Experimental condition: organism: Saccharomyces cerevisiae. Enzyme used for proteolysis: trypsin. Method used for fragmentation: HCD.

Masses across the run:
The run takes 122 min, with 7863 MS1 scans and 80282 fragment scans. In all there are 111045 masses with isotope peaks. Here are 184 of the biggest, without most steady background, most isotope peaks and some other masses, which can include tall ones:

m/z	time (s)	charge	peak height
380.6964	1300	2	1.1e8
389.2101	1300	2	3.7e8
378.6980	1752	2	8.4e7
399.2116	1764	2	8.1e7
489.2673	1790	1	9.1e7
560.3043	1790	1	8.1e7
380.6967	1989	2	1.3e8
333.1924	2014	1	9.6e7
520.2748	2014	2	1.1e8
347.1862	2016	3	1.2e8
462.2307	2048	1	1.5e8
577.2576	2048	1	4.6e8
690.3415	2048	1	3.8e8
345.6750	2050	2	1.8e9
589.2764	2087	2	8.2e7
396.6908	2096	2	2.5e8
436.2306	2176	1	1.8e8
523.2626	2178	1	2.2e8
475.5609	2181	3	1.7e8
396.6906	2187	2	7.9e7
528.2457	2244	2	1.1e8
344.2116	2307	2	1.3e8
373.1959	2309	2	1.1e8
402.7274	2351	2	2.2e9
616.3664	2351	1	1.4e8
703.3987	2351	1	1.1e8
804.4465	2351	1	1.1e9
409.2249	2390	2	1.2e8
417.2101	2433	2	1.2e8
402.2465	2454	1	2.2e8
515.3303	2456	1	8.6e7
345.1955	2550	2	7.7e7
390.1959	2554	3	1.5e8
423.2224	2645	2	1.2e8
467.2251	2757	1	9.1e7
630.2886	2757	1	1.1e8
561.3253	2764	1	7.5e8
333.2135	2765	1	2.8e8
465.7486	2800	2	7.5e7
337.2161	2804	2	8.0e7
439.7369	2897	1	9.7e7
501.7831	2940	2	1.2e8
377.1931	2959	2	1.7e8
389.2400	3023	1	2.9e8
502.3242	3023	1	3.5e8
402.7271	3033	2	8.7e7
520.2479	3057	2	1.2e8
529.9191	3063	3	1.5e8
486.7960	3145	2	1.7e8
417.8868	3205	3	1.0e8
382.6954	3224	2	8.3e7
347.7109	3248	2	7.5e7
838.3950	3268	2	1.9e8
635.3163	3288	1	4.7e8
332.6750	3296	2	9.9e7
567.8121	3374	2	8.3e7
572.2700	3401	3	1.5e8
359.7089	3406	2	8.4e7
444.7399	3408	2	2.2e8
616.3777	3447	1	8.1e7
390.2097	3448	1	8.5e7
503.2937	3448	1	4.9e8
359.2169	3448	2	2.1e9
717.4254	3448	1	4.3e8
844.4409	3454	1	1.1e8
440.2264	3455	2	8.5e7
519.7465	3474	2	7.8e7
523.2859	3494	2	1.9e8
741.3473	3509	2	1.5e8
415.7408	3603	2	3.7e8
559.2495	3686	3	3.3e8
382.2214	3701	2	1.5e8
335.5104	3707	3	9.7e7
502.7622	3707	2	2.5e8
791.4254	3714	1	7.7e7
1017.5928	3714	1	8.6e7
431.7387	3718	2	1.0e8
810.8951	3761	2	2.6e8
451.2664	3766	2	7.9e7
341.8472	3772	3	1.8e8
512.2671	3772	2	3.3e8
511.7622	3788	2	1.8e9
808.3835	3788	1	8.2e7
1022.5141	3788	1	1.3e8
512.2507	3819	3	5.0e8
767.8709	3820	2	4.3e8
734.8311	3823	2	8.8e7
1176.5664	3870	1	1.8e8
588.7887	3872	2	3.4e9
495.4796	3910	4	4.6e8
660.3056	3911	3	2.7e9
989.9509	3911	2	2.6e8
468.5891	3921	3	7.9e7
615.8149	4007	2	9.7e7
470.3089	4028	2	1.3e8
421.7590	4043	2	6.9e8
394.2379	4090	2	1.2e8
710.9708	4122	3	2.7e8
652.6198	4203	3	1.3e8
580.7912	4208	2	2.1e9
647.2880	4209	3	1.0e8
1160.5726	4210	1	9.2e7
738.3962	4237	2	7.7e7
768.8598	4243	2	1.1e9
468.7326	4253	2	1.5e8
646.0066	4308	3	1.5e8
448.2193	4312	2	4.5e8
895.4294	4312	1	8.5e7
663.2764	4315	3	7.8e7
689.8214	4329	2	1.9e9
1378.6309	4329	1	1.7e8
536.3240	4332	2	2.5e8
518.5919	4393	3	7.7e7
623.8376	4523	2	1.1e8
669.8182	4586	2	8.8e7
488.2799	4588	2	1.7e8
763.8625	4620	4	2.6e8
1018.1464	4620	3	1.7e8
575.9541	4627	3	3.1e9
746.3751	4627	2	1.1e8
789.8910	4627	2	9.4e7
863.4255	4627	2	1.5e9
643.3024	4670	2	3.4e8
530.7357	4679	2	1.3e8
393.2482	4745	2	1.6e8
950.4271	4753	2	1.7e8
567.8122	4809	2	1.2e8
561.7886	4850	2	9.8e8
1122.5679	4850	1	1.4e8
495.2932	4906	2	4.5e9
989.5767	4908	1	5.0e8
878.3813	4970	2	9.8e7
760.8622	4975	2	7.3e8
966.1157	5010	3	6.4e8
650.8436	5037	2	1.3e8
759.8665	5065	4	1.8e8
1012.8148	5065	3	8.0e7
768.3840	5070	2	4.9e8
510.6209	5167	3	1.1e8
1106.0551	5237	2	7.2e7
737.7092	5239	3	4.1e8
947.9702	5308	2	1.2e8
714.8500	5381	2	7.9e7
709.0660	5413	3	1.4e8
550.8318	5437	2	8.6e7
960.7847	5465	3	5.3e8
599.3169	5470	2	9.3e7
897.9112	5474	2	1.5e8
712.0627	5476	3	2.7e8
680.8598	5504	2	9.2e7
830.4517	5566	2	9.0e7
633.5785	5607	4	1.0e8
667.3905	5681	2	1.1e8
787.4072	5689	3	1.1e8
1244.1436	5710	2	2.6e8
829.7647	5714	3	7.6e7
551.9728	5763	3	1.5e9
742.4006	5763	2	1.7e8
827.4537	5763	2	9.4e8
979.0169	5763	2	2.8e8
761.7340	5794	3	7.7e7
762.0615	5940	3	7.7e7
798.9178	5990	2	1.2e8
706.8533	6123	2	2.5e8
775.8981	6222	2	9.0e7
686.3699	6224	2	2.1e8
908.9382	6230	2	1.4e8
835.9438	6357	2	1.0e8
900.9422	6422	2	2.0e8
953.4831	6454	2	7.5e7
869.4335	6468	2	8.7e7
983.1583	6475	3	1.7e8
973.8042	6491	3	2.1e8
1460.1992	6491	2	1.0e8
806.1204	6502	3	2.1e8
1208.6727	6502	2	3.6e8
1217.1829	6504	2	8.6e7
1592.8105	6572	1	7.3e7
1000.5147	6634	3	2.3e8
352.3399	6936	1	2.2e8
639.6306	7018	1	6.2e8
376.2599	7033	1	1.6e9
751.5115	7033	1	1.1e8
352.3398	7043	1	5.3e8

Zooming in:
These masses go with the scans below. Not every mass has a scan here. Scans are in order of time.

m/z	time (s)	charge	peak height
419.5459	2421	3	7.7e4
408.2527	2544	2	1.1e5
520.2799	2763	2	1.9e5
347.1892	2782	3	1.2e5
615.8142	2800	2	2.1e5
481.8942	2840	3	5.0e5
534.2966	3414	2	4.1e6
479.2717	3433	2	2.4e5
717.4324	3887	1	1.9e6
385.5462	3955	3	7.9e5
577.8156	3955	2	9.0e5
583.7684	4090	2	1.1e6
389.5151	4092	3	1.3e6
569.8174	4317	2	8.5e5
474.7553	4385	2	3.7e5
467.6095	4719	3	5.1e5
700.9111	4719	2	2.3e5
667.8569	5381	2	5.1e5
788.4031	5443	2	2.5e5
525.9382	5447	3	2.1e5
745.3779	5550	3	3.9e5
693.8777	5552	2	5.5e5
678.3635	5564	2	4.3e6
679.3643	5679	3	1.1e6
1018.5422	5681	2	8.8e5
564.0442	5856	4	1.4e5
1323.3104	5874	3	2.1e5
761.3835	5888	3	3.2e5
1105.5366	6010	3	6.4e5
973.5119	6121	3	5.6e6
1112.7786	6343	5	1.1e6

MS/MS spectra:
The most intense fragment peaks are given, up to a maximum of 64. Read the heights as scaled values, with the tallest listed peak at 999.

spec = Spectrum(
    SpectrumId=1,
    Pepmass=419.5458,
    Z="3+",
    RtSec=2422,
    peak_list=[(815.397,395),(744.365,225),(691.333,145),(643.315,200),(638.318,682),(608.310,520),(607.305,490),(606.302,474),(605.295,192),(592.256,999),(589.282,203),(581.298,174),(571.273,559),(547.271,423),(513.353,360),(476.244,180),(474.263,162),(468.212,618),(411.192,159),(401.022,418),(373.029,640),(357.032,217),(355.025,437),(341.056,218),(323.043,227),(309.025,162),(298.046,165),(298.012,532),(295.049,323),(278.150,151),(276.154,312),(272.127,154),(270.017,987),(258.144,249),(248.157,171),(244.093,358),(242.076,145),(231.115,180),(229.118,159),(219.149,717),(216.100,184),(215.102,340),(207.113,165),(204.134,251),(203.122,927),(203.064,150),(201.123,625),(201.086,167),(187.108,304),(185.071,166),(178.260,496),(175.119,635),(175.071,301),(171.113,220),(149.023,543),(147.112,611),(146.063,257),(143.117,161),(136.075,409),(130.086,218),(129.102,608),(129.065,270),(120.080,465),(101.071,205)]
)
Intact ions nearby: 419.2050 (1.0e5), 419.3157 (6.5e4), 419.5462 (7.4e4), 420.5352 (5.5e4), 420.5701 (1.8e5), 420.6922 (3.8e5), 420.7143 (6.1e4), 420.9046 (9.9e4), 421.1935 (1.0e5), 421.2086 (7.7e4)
Assigned peaks: 147.112 [y1], 204.134 [y2], 643.315 [y6], 744.365 [y7], 815.397 [y8], 129.065 [b2], 244.093 [b3], 129.102 [y1-18], 130.086 [y1-17], 187.108 [y2-17], 411.192 [y4-17], 101.071 [a2], 216.100 [a3]
Best match: GADVVATTNSHGK (prob. 0.90)

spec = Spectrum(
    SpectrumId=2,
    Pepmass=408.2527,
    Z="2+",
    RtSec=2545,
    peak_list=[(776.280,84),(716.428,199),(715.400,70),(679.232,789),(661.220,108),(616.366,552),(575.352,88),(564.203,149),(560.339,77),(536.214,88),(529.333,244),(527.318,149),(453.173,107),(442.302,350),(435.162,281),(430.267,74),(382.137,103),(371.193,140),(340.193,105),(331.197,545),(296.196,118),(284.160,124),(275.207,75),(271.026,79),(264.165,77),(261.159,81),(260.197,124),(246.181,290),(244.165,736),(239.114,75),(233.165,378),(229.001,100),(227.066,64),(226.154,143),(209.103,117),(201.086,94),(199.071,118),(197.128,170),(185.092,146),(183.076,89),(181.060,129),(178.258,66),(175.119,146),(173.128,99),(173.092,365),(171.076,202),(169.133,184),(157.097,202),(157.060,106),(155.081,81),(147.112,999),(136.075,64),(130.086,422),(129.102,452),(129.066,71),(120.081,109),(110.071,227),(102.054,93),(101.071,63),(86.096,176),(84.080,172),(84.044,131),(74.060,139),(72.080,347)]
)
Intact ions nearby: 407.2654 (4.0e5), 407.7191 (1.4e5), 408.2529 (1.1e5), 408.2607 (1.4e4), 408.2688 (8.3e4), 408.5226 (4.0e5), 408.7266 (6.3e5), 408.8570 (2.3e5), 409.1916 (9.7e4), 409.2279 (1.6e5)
Assigned peaks: 147.112 [y1], 275.207 [y2], 560.339 [y5], 716.428 [y7], 157.097 [b2], 371.193 [b4], 130.086 [y1-17], 129.102 [a2], 72.080 [Imm-V], 84.080 [Imm-K-17]
Best match: VGVDAVKK (prob. 0.99)

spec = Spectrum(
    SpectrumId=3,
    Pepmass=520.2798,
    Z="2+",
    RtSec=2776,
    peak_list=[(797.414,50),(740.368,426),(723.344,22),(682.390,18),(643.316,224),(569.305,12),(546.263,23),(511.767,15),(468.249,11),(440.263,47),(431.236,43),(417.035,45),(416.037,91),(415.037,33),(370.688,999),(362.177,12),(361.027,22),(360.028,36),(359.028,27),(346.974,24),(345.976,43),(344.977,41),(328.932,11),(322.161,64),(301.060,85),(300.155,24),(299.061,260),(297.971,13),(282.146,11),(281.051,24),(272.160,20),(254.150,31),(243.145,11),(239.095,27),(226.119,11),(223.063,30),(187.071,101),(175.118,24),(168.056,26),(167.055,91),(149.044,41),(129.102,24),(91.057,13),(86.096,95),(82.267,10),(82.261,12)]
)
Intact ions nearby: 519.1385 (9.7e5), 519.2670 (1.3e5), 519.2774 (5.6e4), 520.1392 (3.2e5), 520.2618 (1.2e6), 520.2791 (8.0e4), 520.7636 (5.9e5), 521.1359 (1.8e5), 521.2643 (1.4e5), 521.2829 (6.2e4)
Assigned peaks: 175.118 [y1], 440.263 [y4], 569.305 [y5], 682.390 [y6], 797.414 [y7], 243.145 [b2], 226.119 [b2-17], 511.767 [parent-17^2], 86.096 [Imm-L/I]
Best match: NKDLEPPAR (prob. 0.90)

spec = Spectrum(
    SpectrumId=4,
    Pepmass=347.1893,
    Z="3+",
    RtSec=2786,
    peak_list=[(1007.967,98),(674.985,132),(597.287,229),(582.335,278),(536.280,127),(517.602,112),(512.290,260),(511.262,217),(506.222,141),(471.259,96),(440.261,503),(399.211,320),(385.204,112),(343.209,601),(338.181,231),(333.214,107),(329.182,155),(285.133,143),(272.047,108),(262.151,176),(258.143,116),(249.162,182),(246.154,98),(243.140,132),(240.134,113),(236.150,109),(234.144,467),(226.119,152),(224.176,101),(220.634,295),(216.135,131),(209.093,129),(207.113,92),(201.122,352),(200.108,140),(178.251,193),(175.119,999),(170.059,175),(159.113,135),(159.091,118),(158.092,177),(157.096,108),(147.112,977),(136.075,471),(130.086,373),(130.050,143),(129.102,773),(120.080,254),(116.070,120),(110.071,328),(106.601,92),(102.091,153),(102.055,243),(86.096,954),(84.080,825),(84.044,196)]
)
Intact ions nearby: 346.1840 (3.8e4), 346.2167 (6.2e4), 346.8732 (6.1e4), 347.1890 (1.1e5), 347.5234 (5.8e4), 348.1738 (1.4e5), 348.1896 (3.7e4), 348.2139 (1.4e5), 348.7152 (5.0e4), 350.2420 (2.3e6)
Assigned peaks: 175.119 [y1], 246.154 [y2], 343.209 [y3], 440.261 [y4], 220.634 [y4^2], 399.211 [y7^2], 471.259 [b4], 158.092 [y1-17], 226.119 [b2-17], 84.044 [Imm-E-18], 84.080 [Imm-K-17], 86.096 [Imm-L/I], 102.055 [Imm-E]
Best match: NKDLEPPAR (prob. 0.98)

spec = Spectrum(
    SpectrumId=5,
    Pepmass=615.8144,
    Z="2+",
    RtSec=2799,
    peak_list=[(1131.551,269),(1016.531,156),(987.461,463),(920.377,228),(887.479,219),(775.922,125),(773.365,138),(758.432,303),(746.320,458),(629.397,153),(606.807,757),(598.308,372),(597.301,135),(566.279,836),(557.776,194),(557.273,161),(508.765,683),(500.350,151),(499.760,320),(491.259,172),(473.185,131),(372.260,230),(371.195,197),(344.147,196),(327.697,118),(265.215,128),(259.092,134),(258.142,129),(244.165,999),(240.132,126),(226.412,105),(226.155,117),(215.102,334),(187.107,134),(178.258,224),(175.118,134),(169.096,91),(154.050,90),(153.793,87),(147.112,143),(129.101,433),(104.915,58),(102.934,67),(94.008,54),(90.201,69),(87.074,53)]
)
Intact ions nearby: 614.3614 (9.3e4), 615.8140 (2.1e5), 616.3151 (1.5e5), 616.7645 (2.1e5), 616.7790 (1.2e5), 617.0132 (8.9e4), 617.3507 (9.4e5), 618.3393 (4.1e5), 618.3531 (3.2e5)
Assigned peaks: 147.112 [y1], 244.165 [y2], 372.260 [y3], 500.350 [y4], 629.397 [y5], 758.432 [y6], 887.479 [y7], 1016.531 [y8], 508.765 [y8^2], 1131.551 [y9], 566.279 [y9^2], 215.102 [b2], 344.147 [b3], 473.185 [b4], 987.461 [b8], 129.101 [y1-18], 226.155 [y2-18], 499.760 [y8-18^2], 557.273 [y9-18^2], 187.107 [a2], 606.807 [parent-18^2], 240.132 [internal-EK-18], 258.142 [internal-EK], 259.092 [internal-EE], 557.776 [y9-18^2 13C]
Best match: VDEEEEKKPK (prob. 0.99)

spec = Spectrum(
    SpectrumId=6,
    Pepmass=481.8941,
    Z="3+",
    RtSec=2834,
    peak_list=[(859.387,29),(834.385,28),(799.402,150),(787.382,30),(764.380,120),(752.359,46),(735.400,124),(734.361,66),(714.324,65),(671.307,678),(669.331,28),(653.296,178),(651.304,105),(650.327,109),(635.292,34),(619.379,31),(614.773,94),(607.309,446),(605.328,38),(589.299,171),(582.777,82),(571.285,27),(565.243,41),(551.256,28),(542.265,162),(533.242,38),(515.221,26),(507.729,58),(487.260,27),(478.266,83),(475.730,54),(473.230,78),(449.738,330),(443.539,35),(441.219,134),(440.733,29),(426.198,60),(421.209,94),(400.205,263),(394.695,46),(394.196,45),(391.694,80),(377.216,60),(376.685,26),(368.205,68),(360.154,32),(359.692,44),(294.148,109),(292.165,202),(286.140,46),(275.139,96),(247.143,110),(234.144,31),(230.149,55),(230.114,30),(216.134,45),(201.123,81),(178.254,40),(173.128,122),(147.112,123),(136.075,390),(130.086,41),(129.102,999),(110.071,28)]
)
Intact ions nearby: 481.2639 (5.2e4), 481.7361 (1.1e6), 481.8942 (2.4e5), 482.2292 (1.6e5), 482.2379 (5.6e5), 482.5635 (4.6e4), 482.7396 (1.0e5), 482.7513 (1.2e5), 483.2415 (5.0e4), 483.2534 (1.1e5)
Assigned peaks: 551.256 [y4], 714.324 [y5], 426.198 [y6^2], 507.729 [y7^2], 565.243 [y8^2], 614.773 [y9^2], 216.134 [b2], 635.292 [b10^2], 487.260 [y4-64], 533.242 [y4-18], 650.327 [y5-64], 787.382 [y6-64], 394.196 [y6-64^2], 475.730 [y7-64^2], 582.777 [y9-64^2], 110.071 [Imm-H], 136.075 [Imm-Y], 394.695 [y6-64^2 13C]
Best match: SKVDYHYQTM[Oxidation]R (prob. 0.90)
Probably co-isolated: YKETFM[Oxidation]K/2 at m/z 481.74, with 147.112 [y1], 292.165 [b2], 294.148 [y2], 421.209 [b3], 441.219 [y3], 542.265 [y4], 671.307 [y5], 799.402 [y6]

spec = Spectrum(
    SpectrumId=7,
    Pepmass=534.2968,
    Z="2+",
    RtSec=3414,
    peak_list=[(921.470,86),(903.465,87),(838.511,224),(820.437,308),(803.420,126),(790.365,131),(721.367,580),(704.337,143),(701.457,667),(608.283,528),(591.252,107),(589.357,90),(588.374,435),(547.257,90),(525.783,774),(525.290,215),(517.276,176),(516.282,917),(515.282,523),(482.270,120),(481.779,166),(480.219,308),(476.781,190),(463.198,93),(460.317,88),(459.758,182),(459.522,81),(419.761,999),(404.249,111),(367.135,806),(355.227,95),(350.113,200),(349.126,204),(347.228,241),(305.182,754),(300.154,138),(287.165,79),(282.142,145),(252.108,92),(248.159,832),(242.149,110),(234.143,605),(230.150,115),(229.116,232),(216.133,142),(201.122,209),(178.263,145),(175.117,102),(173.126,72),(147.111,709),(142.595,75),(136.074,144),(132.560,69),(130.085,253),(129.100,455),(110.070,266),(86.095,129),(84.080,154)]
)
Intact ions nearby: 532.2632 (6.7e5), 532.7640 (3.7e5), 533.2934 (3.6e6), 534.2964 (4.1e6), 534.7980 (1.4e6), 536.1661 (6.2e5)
Assigned peaks: 147.111 [y1], 248.159 [y2], 347.228 [y3], 460.317 [y4], 588.374 [y5], 701.457 [y6], 838.511 [y7], 419.761 [y7^2], 476.781 [y8^2], 367.135 [b3], 480.219 [b4], 608.283 [b5], 721.367 [b6], 820.437 [b7], 921.470 [b8], 129.100 [y1-18], 130.085 [y1-17], 230.150 [y2-18], 349.126 [b3-18], 350.113 [b3-17], 463.198 [b4-17], 591.252 [b5-17], 704.337 [b6-17], 803.420 [b7-17], 903.465 [b8-18], 525.290 [parent-18^2], 525.783 [parent-17^2], 201.122 [internal-VT], 242.149 [internal-IQ], 252.108 [internal-NH], 84.080 [Imm-K-17], 86.095 [Imm-L/I], 110.070 [Imm-H]
Best match: DNHIQIVTK (prob. 0.99)

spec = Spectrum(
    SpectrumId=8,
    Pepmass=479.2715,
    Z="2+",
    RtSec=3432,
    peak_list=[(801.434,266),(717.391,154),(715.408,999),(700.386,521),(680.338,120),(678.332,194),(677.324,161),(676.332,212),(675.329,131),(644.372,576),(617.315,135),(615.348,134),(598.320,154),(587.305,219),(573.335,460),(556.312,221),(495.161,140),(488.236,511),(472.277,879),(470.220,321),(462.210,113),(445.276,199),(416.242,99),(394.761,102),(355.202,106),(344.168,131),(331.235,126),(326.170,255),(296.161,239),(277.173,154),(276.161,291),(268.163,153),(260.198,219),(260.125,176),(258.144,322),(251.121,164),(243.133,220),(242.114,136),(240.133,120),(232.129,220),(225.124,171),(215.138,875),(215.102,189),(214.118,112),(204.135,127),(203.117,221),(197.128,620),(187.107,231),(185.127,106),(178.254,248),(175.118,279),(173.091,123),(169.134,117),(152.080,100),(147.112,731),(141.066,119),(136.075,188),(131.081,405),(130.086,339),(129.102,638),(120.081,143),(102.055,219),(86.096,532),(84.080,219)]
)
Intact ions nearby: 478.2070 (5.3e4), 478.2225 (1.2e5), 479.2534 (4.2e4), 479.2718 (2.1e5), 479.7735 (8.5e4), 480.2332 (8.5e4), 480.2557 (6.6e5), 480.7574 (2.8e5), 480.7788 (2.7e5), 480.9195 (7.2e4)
Assigned peaks: 147.112 [y1], 260.198 [y2], 331.235 [y3], 445.276 [y4], 573.335 [y5], 644.372 [y6], 715.408 [y7], 243.133 [b2], 129.102 [y1-18], 130.086 [y1-17], 556.312 [y5-17], 225.124 [b2-18], 296.161 [b3-18], 680.338 [b7-18], 102.055 [a1], 215.138 [a2], 84.080 [Imm-K-17], 86.096 [Imm-L/I]
Best match: ELAAQNAIK (prob. 0.99)

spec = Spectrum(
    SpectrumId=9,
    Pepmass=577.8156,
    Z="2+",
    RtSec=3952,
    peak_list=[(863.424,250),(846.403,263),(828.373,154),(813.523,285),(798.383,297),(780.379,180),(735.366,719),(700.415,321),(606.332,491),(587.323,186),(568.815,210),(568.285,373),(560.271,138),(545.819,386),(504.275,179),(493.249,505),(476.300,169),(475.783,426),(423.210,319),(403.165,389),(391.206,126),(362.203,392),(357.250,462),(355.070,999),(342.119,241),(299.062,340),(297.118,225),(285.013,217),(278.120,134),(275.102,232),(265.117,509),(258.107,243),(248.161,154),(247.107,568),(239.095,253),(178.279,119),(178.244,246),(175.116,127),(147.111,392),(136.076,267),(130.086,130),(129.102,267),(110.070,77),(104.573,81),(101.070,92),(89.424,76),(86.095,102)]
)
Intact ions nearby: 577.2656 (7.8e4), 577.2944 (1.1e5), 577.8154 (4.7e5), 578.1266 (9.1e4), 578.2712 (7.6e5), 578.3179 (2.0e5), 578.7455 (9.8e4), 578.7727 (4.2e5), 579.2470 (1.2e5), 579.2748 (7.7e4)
Assigned peaks: 147.111 [y1], 357.250 [y3], 700.415 [y6], 475.783 [y8^2], 342.119 [b3], 568.285 [b5], 798.383 [b7], 129.102 [y1-18], 130.086 [y1-17], 278.120 [b3-64], 391.206 [b4-64], 568.815 [parent-18^2], 86.095 [Imm-L/I], 110.070 [Imm-H]
Best match: M[Oxidation]GHLLTEPLK (prob. 0.99)

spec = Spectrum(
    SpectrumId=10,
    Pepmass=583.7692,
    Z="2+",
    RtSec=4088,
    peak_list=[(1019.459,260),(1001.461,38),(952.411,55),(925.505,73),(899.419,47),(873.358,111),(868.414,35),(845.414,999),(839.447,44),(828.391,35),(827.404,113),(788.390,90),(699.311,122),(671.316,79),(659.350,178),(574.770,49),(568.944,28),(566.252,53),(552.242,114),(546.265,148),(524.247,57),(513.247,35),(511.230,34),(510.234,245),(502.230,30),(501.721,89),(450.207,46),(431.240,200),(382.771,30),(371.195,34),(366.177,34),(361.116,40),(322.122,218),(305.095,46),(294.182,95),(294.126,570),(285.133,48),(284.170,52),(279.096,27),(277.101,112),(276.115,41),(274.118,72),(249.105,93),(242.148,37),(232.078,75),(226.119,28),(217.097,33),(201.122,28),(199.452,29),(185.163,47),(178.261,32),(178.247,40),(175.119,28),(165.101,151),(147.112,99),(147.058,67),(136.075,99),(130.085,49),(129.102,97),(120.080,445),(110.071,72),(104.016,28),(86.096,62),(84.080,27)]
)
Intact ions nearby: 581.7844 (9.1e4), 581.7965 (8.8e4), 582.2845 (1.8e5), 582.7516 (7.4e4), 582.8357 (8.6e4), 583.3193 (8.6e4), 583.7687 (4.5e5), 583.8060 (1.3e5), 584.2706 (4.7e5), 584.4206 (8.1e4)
Assigned peaks: 147.112 [y1], 294.182 [y2], 431.240 [y3], 546.265 [y4], 659.350 [y5], 788.390 [y6], 845.414 [y7], 1019.459 [y8], 510.234 [y8^2], 322.122 [b2], 873.358 [b7], 129.102 [y1-18], 130.085 [y1-17], 827.404 [y7-18], 828.391 [y7-17], 501.721 [y8-17^2], 294.126 [a2], 285.133 [internal-HF], 361.116 [internal-C[+71.0371]GE], 366.177 [internal-IDH], 513.247 [internal-IDHF], 84.080 [Imm-K-17], 86.096 [Imm-L/I], 110.071 [Imm-H], 120.080 [Imm-F]
Best match: FC[+71.0371]GEIDHFK (prob. 0.90)

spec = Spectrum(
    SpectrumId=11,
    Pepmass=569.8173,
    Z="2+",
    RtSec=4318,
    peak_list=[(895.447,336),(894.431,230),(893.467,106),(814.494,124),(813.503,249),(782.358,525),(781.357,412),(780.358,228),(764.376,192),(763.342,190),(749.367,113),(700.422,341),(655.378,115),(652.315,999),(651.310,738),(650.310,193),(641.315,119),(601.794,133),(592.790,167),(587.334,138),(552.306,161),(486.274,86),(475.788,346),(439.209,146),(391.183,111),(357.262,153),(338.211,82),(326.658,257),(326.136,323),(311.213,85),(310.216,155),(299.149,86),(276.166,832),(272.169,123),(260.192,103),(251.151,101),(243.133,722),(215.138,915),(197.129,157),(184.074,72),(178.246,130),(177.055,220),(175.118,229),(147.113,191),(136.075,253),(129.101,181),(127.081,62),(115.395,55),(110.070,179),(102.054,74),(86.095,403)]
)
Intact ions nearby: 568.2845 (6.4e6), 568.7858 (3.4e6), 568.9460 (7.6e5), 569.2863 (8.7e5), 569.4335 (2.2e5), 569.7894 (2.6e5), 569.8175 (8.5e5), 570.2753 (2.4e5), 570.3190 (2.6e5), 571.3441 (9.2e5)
Against scan 9, the neutral mass is about 16.00 Da lighter. Shared peaks include that scan's y1, y6 and y8^2.
Assigned peaks: 147.113 [y1], 260.192 [y2], 587.334 [y5], 700.422 [y6], 813.503 [y7], 475.788 [y8^2], 439.209 [b4], 552.306 [b5], 129.101 [y1-18], 764.376 [b7-18], 86.095 [Imm-L/I], 102.054 [Imm-E], 110.070 [Imm-H]
Best match: MGHLLTEPLK (prob. 0.99)

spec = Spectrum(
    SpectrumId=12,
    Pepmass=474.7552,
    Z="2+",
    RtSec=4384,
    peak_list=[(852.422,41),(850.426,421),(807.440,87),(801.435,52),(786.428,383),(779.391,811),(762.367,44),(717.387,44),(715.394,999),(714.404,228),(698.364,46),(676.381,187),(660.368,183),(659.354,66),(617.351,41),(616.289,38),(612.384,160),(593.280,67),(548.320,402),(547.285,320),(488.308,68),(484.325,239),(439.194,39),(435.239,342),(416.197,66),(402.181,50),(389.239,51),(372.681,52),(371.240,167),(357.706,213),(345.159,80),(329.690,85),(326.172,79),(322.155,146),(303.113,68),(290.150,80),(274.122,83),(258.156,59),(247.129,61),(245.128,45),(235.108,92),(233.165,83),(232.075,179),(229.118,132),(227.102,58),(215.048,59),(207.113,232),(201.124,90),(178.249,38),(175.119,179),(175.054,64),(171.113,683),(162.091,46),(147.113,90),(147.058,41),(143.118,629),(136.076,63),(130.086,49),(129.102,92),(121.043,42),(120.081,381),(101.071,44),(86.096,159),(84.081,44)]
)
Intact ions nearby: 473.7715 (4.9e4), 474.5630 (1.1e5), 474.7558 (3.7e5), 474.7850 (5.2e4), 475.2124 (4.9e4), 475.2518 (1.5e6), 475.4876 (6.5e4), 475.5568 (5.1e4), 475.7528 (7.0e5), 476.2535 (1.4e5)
Assigned peaks: 147.113 [y1], 389.239 [y3], 488.308 [y4], 617.351 [y5], 714.404 [y6], 357.706 [y6^2], 801.435 [y7], 235.108 [b2], 129.102 [y1-18], 130.086 [y1-17], 207.113 [a2], 84.081 [Imm-K-17], 86.096 [Imm-L/I], 120.081 [Imm-F]
Best match: FSPEVLEK (prob. 0.99)

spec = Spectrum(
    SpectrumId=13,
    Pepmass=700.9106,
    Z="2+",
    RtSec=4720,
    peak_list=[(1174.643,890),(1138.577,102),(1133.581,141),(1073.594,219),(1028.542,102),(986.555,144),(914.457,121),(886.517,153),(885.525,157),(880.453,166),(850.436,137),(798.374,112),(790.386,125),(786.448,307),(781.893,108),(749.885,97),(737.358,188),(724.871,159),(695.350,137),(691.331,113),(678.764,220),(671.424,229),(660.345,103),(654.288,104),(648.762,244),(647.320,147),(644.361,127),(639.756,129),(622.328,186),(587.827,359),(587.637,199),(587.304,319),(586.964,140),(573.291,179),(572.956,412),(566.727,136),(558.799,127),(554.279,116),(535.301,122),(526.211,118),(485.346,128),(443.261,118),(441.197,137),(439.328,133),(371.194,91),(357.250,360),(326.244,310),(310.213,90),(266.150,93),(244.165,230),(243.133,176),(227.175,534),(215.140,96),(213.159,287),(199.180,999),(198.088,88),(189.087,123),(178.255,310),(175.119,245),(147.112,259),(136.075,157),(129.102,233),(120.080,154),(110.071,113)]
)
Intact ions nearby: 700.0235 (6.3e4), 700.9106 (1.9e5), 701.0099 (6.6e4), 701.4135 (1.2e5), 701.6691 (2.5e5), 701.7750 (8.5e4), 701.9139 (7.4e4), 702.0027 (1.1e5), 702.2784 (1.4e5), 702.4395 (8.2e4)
Assigned peaks: 147.112 [y1], 357.250 [y3], 485.346 [y4], 671.424 [y5], 786.448 [y6], 885.525 [y7], 443.261 [y7^2], 986.555 [y8], 1073.594 [y9], 1174.643 [y10], 587.827 [y10^2], 644.361 [y11^2], 227.175 [b2], 129.102 [y1-18], 310.213 [b3-18], 199.180 [a2]
Best match: IITSTVDWKPIK (prob. 0.99)

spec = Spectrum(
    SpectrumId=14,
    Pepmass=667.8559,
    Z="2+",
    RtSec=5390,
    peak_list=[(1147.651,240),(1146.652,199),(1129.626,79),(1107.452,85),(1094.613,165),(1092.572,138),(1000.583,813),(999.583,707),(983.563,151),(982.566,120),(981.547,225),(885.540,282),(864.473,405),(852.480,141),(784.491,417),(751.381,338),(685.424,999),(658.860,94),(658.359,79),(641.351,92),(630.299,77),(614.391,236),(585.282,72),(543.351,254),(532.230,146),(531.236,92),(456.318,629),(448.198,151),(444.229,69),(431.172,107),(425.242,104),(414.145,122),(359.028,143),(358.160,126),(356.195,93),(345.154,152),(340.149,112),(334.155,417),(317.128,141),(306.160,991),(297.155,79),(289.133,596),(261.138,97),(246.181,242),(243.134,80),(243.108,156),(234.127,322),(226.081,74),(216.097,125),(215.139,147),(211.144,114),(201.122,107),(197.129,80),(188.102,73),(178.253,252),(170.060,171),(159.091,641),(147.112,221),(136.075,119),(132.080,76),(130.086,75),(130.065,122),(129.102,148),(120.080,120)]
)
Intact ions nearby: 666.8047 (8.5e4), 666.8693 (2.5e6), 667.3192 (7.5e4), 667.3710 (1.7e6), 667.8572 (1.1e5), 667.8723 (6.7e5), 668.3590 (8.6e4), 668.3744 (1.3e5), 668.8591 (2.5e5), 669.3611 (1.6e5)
Assigned peaks: 147.112 [y1], 751.381 [y7], 864.473 [y8], 1092.572 [y10], 243.134 [b2], 358.160 [b3], 129.102 [y1-18], 130.086 [y1-17], 340.149 [b3-18], 215.139 [a2]
Best match: ELDILSSTDITK (prob. 0.90)

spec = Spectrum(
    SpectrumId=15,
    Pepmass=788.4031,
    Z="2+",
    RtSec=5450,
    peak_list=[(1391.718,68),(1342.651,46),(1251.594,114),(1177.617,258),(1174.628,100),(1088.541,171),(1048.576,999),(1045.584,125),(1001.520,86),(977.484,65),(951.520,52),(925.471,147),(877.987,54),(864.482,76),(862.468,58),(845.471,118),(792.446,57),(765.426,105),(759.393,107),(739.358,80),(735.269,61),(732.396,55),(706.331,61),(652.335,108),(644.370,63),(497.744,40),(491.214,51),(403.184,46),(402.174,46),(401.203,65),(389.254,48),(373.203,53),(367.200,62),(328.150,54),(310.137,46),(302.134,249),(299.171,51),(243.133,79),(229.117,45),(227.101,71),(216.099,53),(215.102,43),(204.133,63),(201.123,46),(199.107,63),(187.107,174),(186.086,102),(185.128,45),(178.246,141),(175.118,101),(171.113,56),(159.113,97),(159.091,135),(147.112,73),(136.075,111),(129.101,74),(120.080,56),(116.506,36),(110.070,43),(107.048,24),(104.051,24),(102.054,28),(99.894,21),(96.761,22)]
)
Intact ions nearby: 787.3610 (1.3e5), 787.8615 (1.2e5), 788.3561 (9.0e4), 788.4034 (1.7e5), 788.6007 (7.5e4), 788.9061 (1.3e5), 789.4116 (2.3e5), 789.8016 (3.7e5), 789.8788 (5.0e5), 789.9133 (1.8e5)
Assigned peaks: 147.112 [y1], 389.254 [y3], 732.396 [y6], 845.471 [y7], 1045.584 [y9], 1174.628 [y10], 216.099 [b3], 402.174 [b4], 129.101 [y1-18], 102.054 [Imm-E], 159.091 [Imm-W]
Best match: SGAWETVLDLDNKK (prob. 0.85)

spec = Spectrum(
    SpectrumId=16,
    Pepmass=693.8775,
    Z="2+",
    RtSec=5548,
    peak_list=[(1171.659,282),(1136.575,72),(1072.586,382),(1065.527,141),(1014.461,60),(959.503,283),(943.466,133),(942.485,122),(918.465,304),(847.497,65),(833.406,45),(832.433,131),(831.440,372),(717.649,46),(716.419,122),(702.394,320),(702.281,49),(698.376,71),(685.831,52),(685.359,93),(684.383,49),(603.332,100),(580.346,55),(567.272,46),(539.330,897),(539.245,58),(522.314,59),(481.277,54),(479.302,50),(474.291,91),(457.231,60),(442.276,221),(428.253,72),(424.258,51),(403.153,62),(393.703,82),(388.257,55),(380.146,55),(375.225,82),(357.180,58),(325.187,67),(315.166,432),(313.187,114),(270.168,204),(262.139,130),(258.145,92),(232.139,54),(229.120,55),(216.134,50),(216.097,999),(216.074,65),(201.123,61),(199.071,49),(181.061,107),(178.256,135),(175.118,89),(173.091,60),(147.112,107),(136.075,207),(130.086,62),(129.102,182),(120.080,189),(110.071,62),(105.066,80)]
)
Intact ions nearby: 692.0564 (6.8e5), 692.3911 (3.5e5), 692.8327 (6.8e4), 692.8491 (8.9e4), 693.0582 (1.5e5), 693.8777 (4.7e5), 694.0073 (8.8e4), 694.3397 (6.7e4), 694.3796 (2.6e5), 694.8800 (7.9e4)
Assigned peaks: 147.112 [y1], 262.139 [y2], 375.225 [y3], 474.291 [y4], 603.332 [y5], 716.419 [y6], 831.440 [y7], 959.503 [y8], 1072.586 [y9], 1171.659 [y10], 216.097 [b2], 315.166 [b3], 428.253 [b4], 129.102 [y1-18], 130.086 [y1-17], 942.485 [y8-17], 199.071 [b2-17], 685.359 [parent-17^2], 201.123 [internal-DI-28], 229.120 [internal-DI], 457.231 [internal-DIEV]
Best match: SQVLQDIEVLDK (prob. 0.99)

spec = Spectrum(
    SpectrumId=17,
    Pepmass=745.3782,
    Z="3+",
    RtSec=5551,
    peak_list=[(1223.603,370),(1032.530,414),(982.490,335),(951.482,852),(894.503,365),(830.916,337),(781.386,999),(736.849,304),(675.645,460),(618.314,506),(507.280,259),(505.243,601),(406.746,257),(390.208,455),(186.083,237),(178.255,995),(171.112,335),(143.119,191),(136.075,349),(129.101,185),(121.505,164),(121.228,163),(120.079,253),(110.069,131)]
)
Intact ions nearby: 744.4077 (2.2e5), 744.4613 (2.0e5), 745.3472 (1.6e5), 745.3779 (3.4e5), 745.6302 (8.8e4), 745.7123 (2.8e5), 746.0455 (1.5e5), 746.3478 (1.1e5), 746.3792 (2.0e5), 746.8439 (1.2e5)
Assigned peaks: 390.208 [y4], 505.243 [y5], 618.314 [y6], 781.386 [y7], 951.482 [y9], 830.916 [y16^2], 1032.530 [y20^2], 171.112 [b2], 143.119 [a2], 110.069 [Imm-H], 120.079 [Imm-F], 136.075 [Imm-Y]
Best match: VATSNTPGHFSALGLYIDAGSR (prob. 0.90)

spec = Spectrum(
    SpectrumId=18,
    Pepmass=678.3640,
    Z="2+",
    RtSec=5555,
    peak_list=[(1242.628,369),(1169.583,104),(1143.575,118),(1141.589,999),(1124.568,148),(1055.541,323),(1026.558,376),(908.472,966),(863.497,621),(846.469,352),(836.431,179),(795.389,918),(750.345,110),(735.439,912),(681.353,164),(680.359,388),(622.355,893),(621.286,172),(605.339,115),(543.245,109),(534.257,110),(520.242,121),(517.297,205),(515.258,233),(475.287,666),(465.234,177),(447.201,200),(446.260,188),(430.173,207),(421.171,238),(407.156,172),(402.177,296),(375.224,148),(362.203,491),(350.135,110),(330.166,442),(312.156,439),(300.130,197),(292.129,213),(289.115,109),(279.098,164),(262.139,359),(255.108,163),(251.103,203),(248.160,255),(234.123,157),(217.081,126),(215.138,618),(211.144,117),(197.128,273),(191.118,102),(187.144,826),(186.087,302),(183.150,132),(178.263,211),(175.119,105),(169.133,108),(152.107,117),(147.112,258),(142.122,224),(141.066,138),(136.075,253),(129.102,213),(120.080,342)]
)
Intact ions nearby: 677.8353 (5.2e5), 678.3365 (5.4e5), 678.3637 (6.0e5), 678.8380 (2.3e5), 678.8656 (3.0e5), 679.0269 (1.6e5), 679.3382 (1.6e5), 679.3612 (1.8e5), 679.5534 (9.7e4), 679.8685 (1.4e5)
Assigned peaks: 147.112 [y1], 248.160 [y2], 362.203 [y3], 475.287 [y4], 622.355 [y5], 735.439 [y6], 863.497 [y7], 1026.558 [y8], 1141.589 [y9], 1242.628 [y10], 215.138 [b2], 330.166 [b3], 621.286 [b5], 129.102 [y1-18], 846.469 [y7-17], 1124.568 [y9-17], 197.128 [b2-18], 312.156 [b3-18], 187.144 [a2], 217.081 [internal-TD], 251.103 [internal-DY-28], 279.098 [internal-DY], 292.129 [internal-YQ], 407.156 [internal-DYQ], 520.242 [internal-DYQL], 120.080 [Imm-F], 136.075 [Imm-Y]
Best match: LTDYQLFLNTK (prob. 0.99)
Probably co-isolated: GGANFLDYAAIDK/2 at m/z 677.84, with 186.087 [b3], 262.139 [y2], 300.130 [b4], 375.224 [y3], 446.260 [y4], 447.201 [b5], 517.297 [y5], 680.359 [y6], 795.389 [y7], 908.472 [y8], 1055.541 [y9], 1169.583 [y10]

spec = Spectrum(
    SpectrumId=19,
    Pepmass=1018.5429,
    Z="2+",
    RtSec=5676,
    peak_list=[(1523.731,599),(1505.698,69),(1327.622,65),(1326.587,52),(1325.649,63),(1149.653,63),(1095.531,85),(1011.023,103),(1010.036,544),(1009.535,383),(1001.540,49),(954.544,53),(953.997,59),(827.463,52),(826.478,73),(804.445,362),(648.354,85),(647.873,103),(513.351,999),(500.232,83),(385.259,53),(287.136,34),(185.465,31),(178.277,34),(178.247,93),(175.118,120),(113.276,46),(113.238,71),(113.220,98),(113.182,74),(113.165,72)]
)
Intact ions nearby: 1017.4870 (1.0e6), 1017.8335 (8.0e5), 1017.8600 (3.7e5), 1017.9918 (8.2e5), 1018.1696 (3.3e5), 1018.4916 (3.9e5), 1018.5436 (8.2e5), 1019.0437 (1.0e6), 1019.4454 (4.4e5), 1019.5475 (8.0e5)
Assigned peaks: 175.118 [y1], 385.259 [y3], 513.351 [y4], 826.478 [y7], 647.873 [y11^2], 804.445 [y14^2], 500.232 [b5], 1523.731 [b14], 1009.535 [parent-18^2], 1010.036 [parent-17^2]
Best match: EAIDAIEQPSRPTDKPLR (prob. 0.90)

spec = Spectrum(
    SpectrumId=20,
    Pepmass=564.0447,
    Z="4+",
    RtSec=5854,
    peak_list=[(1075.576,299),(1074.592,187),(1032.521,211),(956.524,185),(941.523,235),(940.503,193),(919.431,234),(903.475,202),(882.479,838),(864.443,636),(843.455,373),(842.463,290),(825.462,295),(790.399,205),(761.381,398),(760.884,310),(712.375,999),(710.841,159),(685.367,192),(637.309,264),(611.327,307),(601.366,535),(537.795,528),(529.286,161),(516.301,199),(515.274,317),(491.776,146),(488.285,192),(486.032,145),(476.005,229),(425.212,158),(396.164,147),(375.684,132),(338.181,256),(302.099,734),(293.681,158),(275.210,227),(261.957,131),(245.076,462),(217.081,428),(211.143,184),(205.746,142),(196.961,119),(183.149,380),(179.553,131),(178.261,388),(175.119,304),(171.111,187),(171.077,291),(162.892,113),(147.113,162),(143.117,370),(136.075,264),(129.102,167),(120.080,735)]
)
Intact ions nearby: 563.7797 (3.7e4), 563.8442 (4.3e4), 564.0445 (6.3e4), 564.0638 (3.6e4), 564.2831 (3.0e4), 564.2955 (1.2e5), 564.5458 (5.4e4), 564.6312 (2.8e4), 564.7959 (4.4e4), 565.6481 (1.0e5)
Assigned peaks: 147.113 [y1], 275.210 [y2], 864.443 [y8], 1074.592 [y10], 537.795 [y10^2], 611.327 [y11^2], 425.212 [b4], 685.367 [b6], 903.475 [b8], 1032.521 [b9], 129.102 [y1-18], 529.286 [y10-17^2], 338.181 [internal-SHI], 120.080 [Imm-F]
Best match: LSSHIFAFEFPLSSSNVDKK (prob. 0.90)

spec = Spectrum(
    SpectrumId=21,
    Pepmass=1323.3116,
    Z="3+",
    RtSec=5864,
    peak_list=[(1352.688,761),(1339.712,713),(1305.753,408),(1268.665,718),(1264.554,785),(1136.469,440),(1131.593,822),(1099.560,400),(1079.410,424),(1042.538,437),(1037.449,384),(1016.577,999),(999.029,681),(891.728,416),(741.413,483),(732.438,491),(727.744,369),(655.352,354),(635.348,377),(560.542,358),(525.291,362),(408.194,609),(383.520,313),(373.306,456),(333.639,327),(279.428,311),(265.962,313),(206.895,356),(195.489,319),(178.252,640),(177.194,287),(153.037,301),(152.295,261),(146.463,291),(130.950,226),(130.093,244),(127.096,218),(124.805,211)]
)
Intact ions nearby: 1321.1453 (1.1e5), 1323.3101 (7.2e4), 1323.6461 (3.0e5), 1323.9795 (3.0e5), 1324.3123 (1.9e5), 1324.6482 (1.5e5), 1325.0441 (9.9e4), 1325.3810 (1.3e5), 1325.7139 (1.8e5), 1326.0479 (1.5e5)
Assigned peaks: 732.438 [y7], 1016.577 [y10], 1131.593 [y11], 1268.665 [y12], 1339.712 [y13], 999.029 [y19^2], 1042.538 [y20^2], 1099.560 [y21^2], 1352.688 [y25^2], 1136.469 [b12], 1264.554 [b13], 408.194 [internal-PFY]
Best match: YPTAGSSANSEAQPFYVNSPYGINLAHN[Deamidated]GNLVNTASLK (prob. 0.90)

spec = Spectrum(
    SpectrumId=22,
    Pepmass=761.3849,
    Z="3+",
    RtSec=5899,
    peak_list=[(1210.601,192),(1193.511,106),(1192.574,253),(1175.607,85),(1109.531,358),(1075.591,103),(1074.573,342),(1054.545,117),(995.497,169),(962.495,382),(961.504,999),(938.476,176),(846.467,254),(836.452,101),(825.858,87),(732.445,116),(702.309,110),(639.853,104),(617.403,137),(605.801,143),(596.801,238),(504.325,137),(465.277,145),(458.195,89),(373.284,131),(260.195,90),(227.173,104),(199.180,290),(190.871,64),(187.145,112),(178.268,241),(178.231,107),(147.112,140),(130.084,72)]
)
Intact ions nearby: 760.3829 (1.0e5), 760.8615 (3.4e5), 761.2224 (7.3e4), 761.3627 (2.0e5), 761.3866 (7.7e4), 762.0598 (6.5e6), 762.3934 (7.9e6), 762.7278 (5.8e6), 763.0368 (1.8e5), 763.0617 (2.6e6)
Assigned peaks: none made
Best match: unassigned

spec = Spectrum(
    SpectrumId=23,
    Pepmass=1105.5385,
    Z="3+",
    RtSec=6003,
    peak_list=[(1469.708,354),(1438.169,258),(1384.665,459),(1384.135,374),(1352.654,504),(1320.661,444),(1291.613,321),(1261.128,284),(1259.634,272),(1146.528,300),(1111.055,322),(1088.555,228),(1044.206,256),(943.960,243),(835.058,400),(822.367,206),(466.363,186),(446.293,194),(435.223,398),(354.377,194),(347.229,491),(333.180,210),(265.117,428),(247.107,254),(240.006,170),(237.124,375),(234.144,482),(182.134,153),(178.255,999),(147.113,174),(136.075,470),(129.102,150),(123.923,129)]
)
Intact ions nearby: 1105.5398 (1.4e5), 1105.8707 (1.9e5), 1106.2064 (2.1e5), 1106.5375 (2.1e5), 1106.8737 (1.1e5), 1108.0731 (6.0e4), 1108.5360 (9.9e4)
Assigned peaks: 147.113 [y1], 234.144 [y2], 347.229 [y3], 446.293 [y4], 943.960 [y16^2], 1291.613 [y22^2], 1384.135 [y24^2], 265.117 [b2], 435.223 [b4], 129.102 [y1-18], 247.107 [b2-18], 237.124 [a2], 136.075 [Imm-Y]
Best match: YTIGLGQTNM[Oxidation]SFVNDREDIYSM[Oxidation]SLTVLSK (prob. 0.90)

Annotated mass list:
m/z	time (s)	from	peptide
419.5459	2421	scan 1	GADVVATTNSHGK
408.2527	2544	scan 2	VGVDAVKK
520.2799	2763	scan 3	NKDLEPPAR
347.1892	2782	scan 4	NKDLEPPAR
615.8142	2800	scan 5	VDEEEEKKPK
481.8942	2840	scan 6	SKVDYHYQTM[Oxidation]R
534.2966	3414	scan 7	DNHIQIVTK
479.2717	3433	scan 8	ELAAQNAIK
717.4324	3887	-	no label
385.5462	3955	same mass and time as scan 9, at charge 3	M[Oxidation]GHLLTEPLK
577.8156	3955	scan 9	M[Oxidation]GHLLTEPLK
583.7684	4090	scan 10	FC[+71.0371]GEIDHFK
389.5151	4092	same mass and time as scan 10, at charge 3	FC[+71.0371]GEIDHFK
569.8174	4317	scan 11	MGHLLTEPLK
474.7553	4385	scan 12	FSPEVLEK
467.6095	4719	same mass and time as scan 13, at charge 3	IITSTVDWKPIK
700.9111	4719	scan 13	IITSTVDWKPIK
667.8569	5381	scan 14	ELDILSSTDITK
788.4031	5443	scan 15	SGAWETVLDLDNKK
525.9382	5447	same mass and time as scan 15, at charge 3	SGAWETVLDLDNKK
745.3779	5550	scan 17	VATSNTPGHFSALGLYIDAGSR
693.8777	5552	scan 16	SQVLQDIEVLDK
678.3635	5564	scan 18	LTDYQLFLNTK
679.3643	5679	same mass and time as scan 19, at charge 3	EAIDAIEQPSRPTDKPLR
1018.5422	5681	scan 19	EAIDAIEQPSRPTDKPLR
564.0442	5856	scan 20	LSSHIFAFEFPLSSSNVDKK
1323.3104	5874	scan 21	YPTAGSSANSEAQPFYVNSPYGINLAHN[Deamidated]GNLVNTASLK
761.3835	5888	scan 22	no label
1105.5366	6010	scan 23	YTIGLGQTNM[Oxidation]SFVNDREDIYSM[Oxidation]SLTVLSK
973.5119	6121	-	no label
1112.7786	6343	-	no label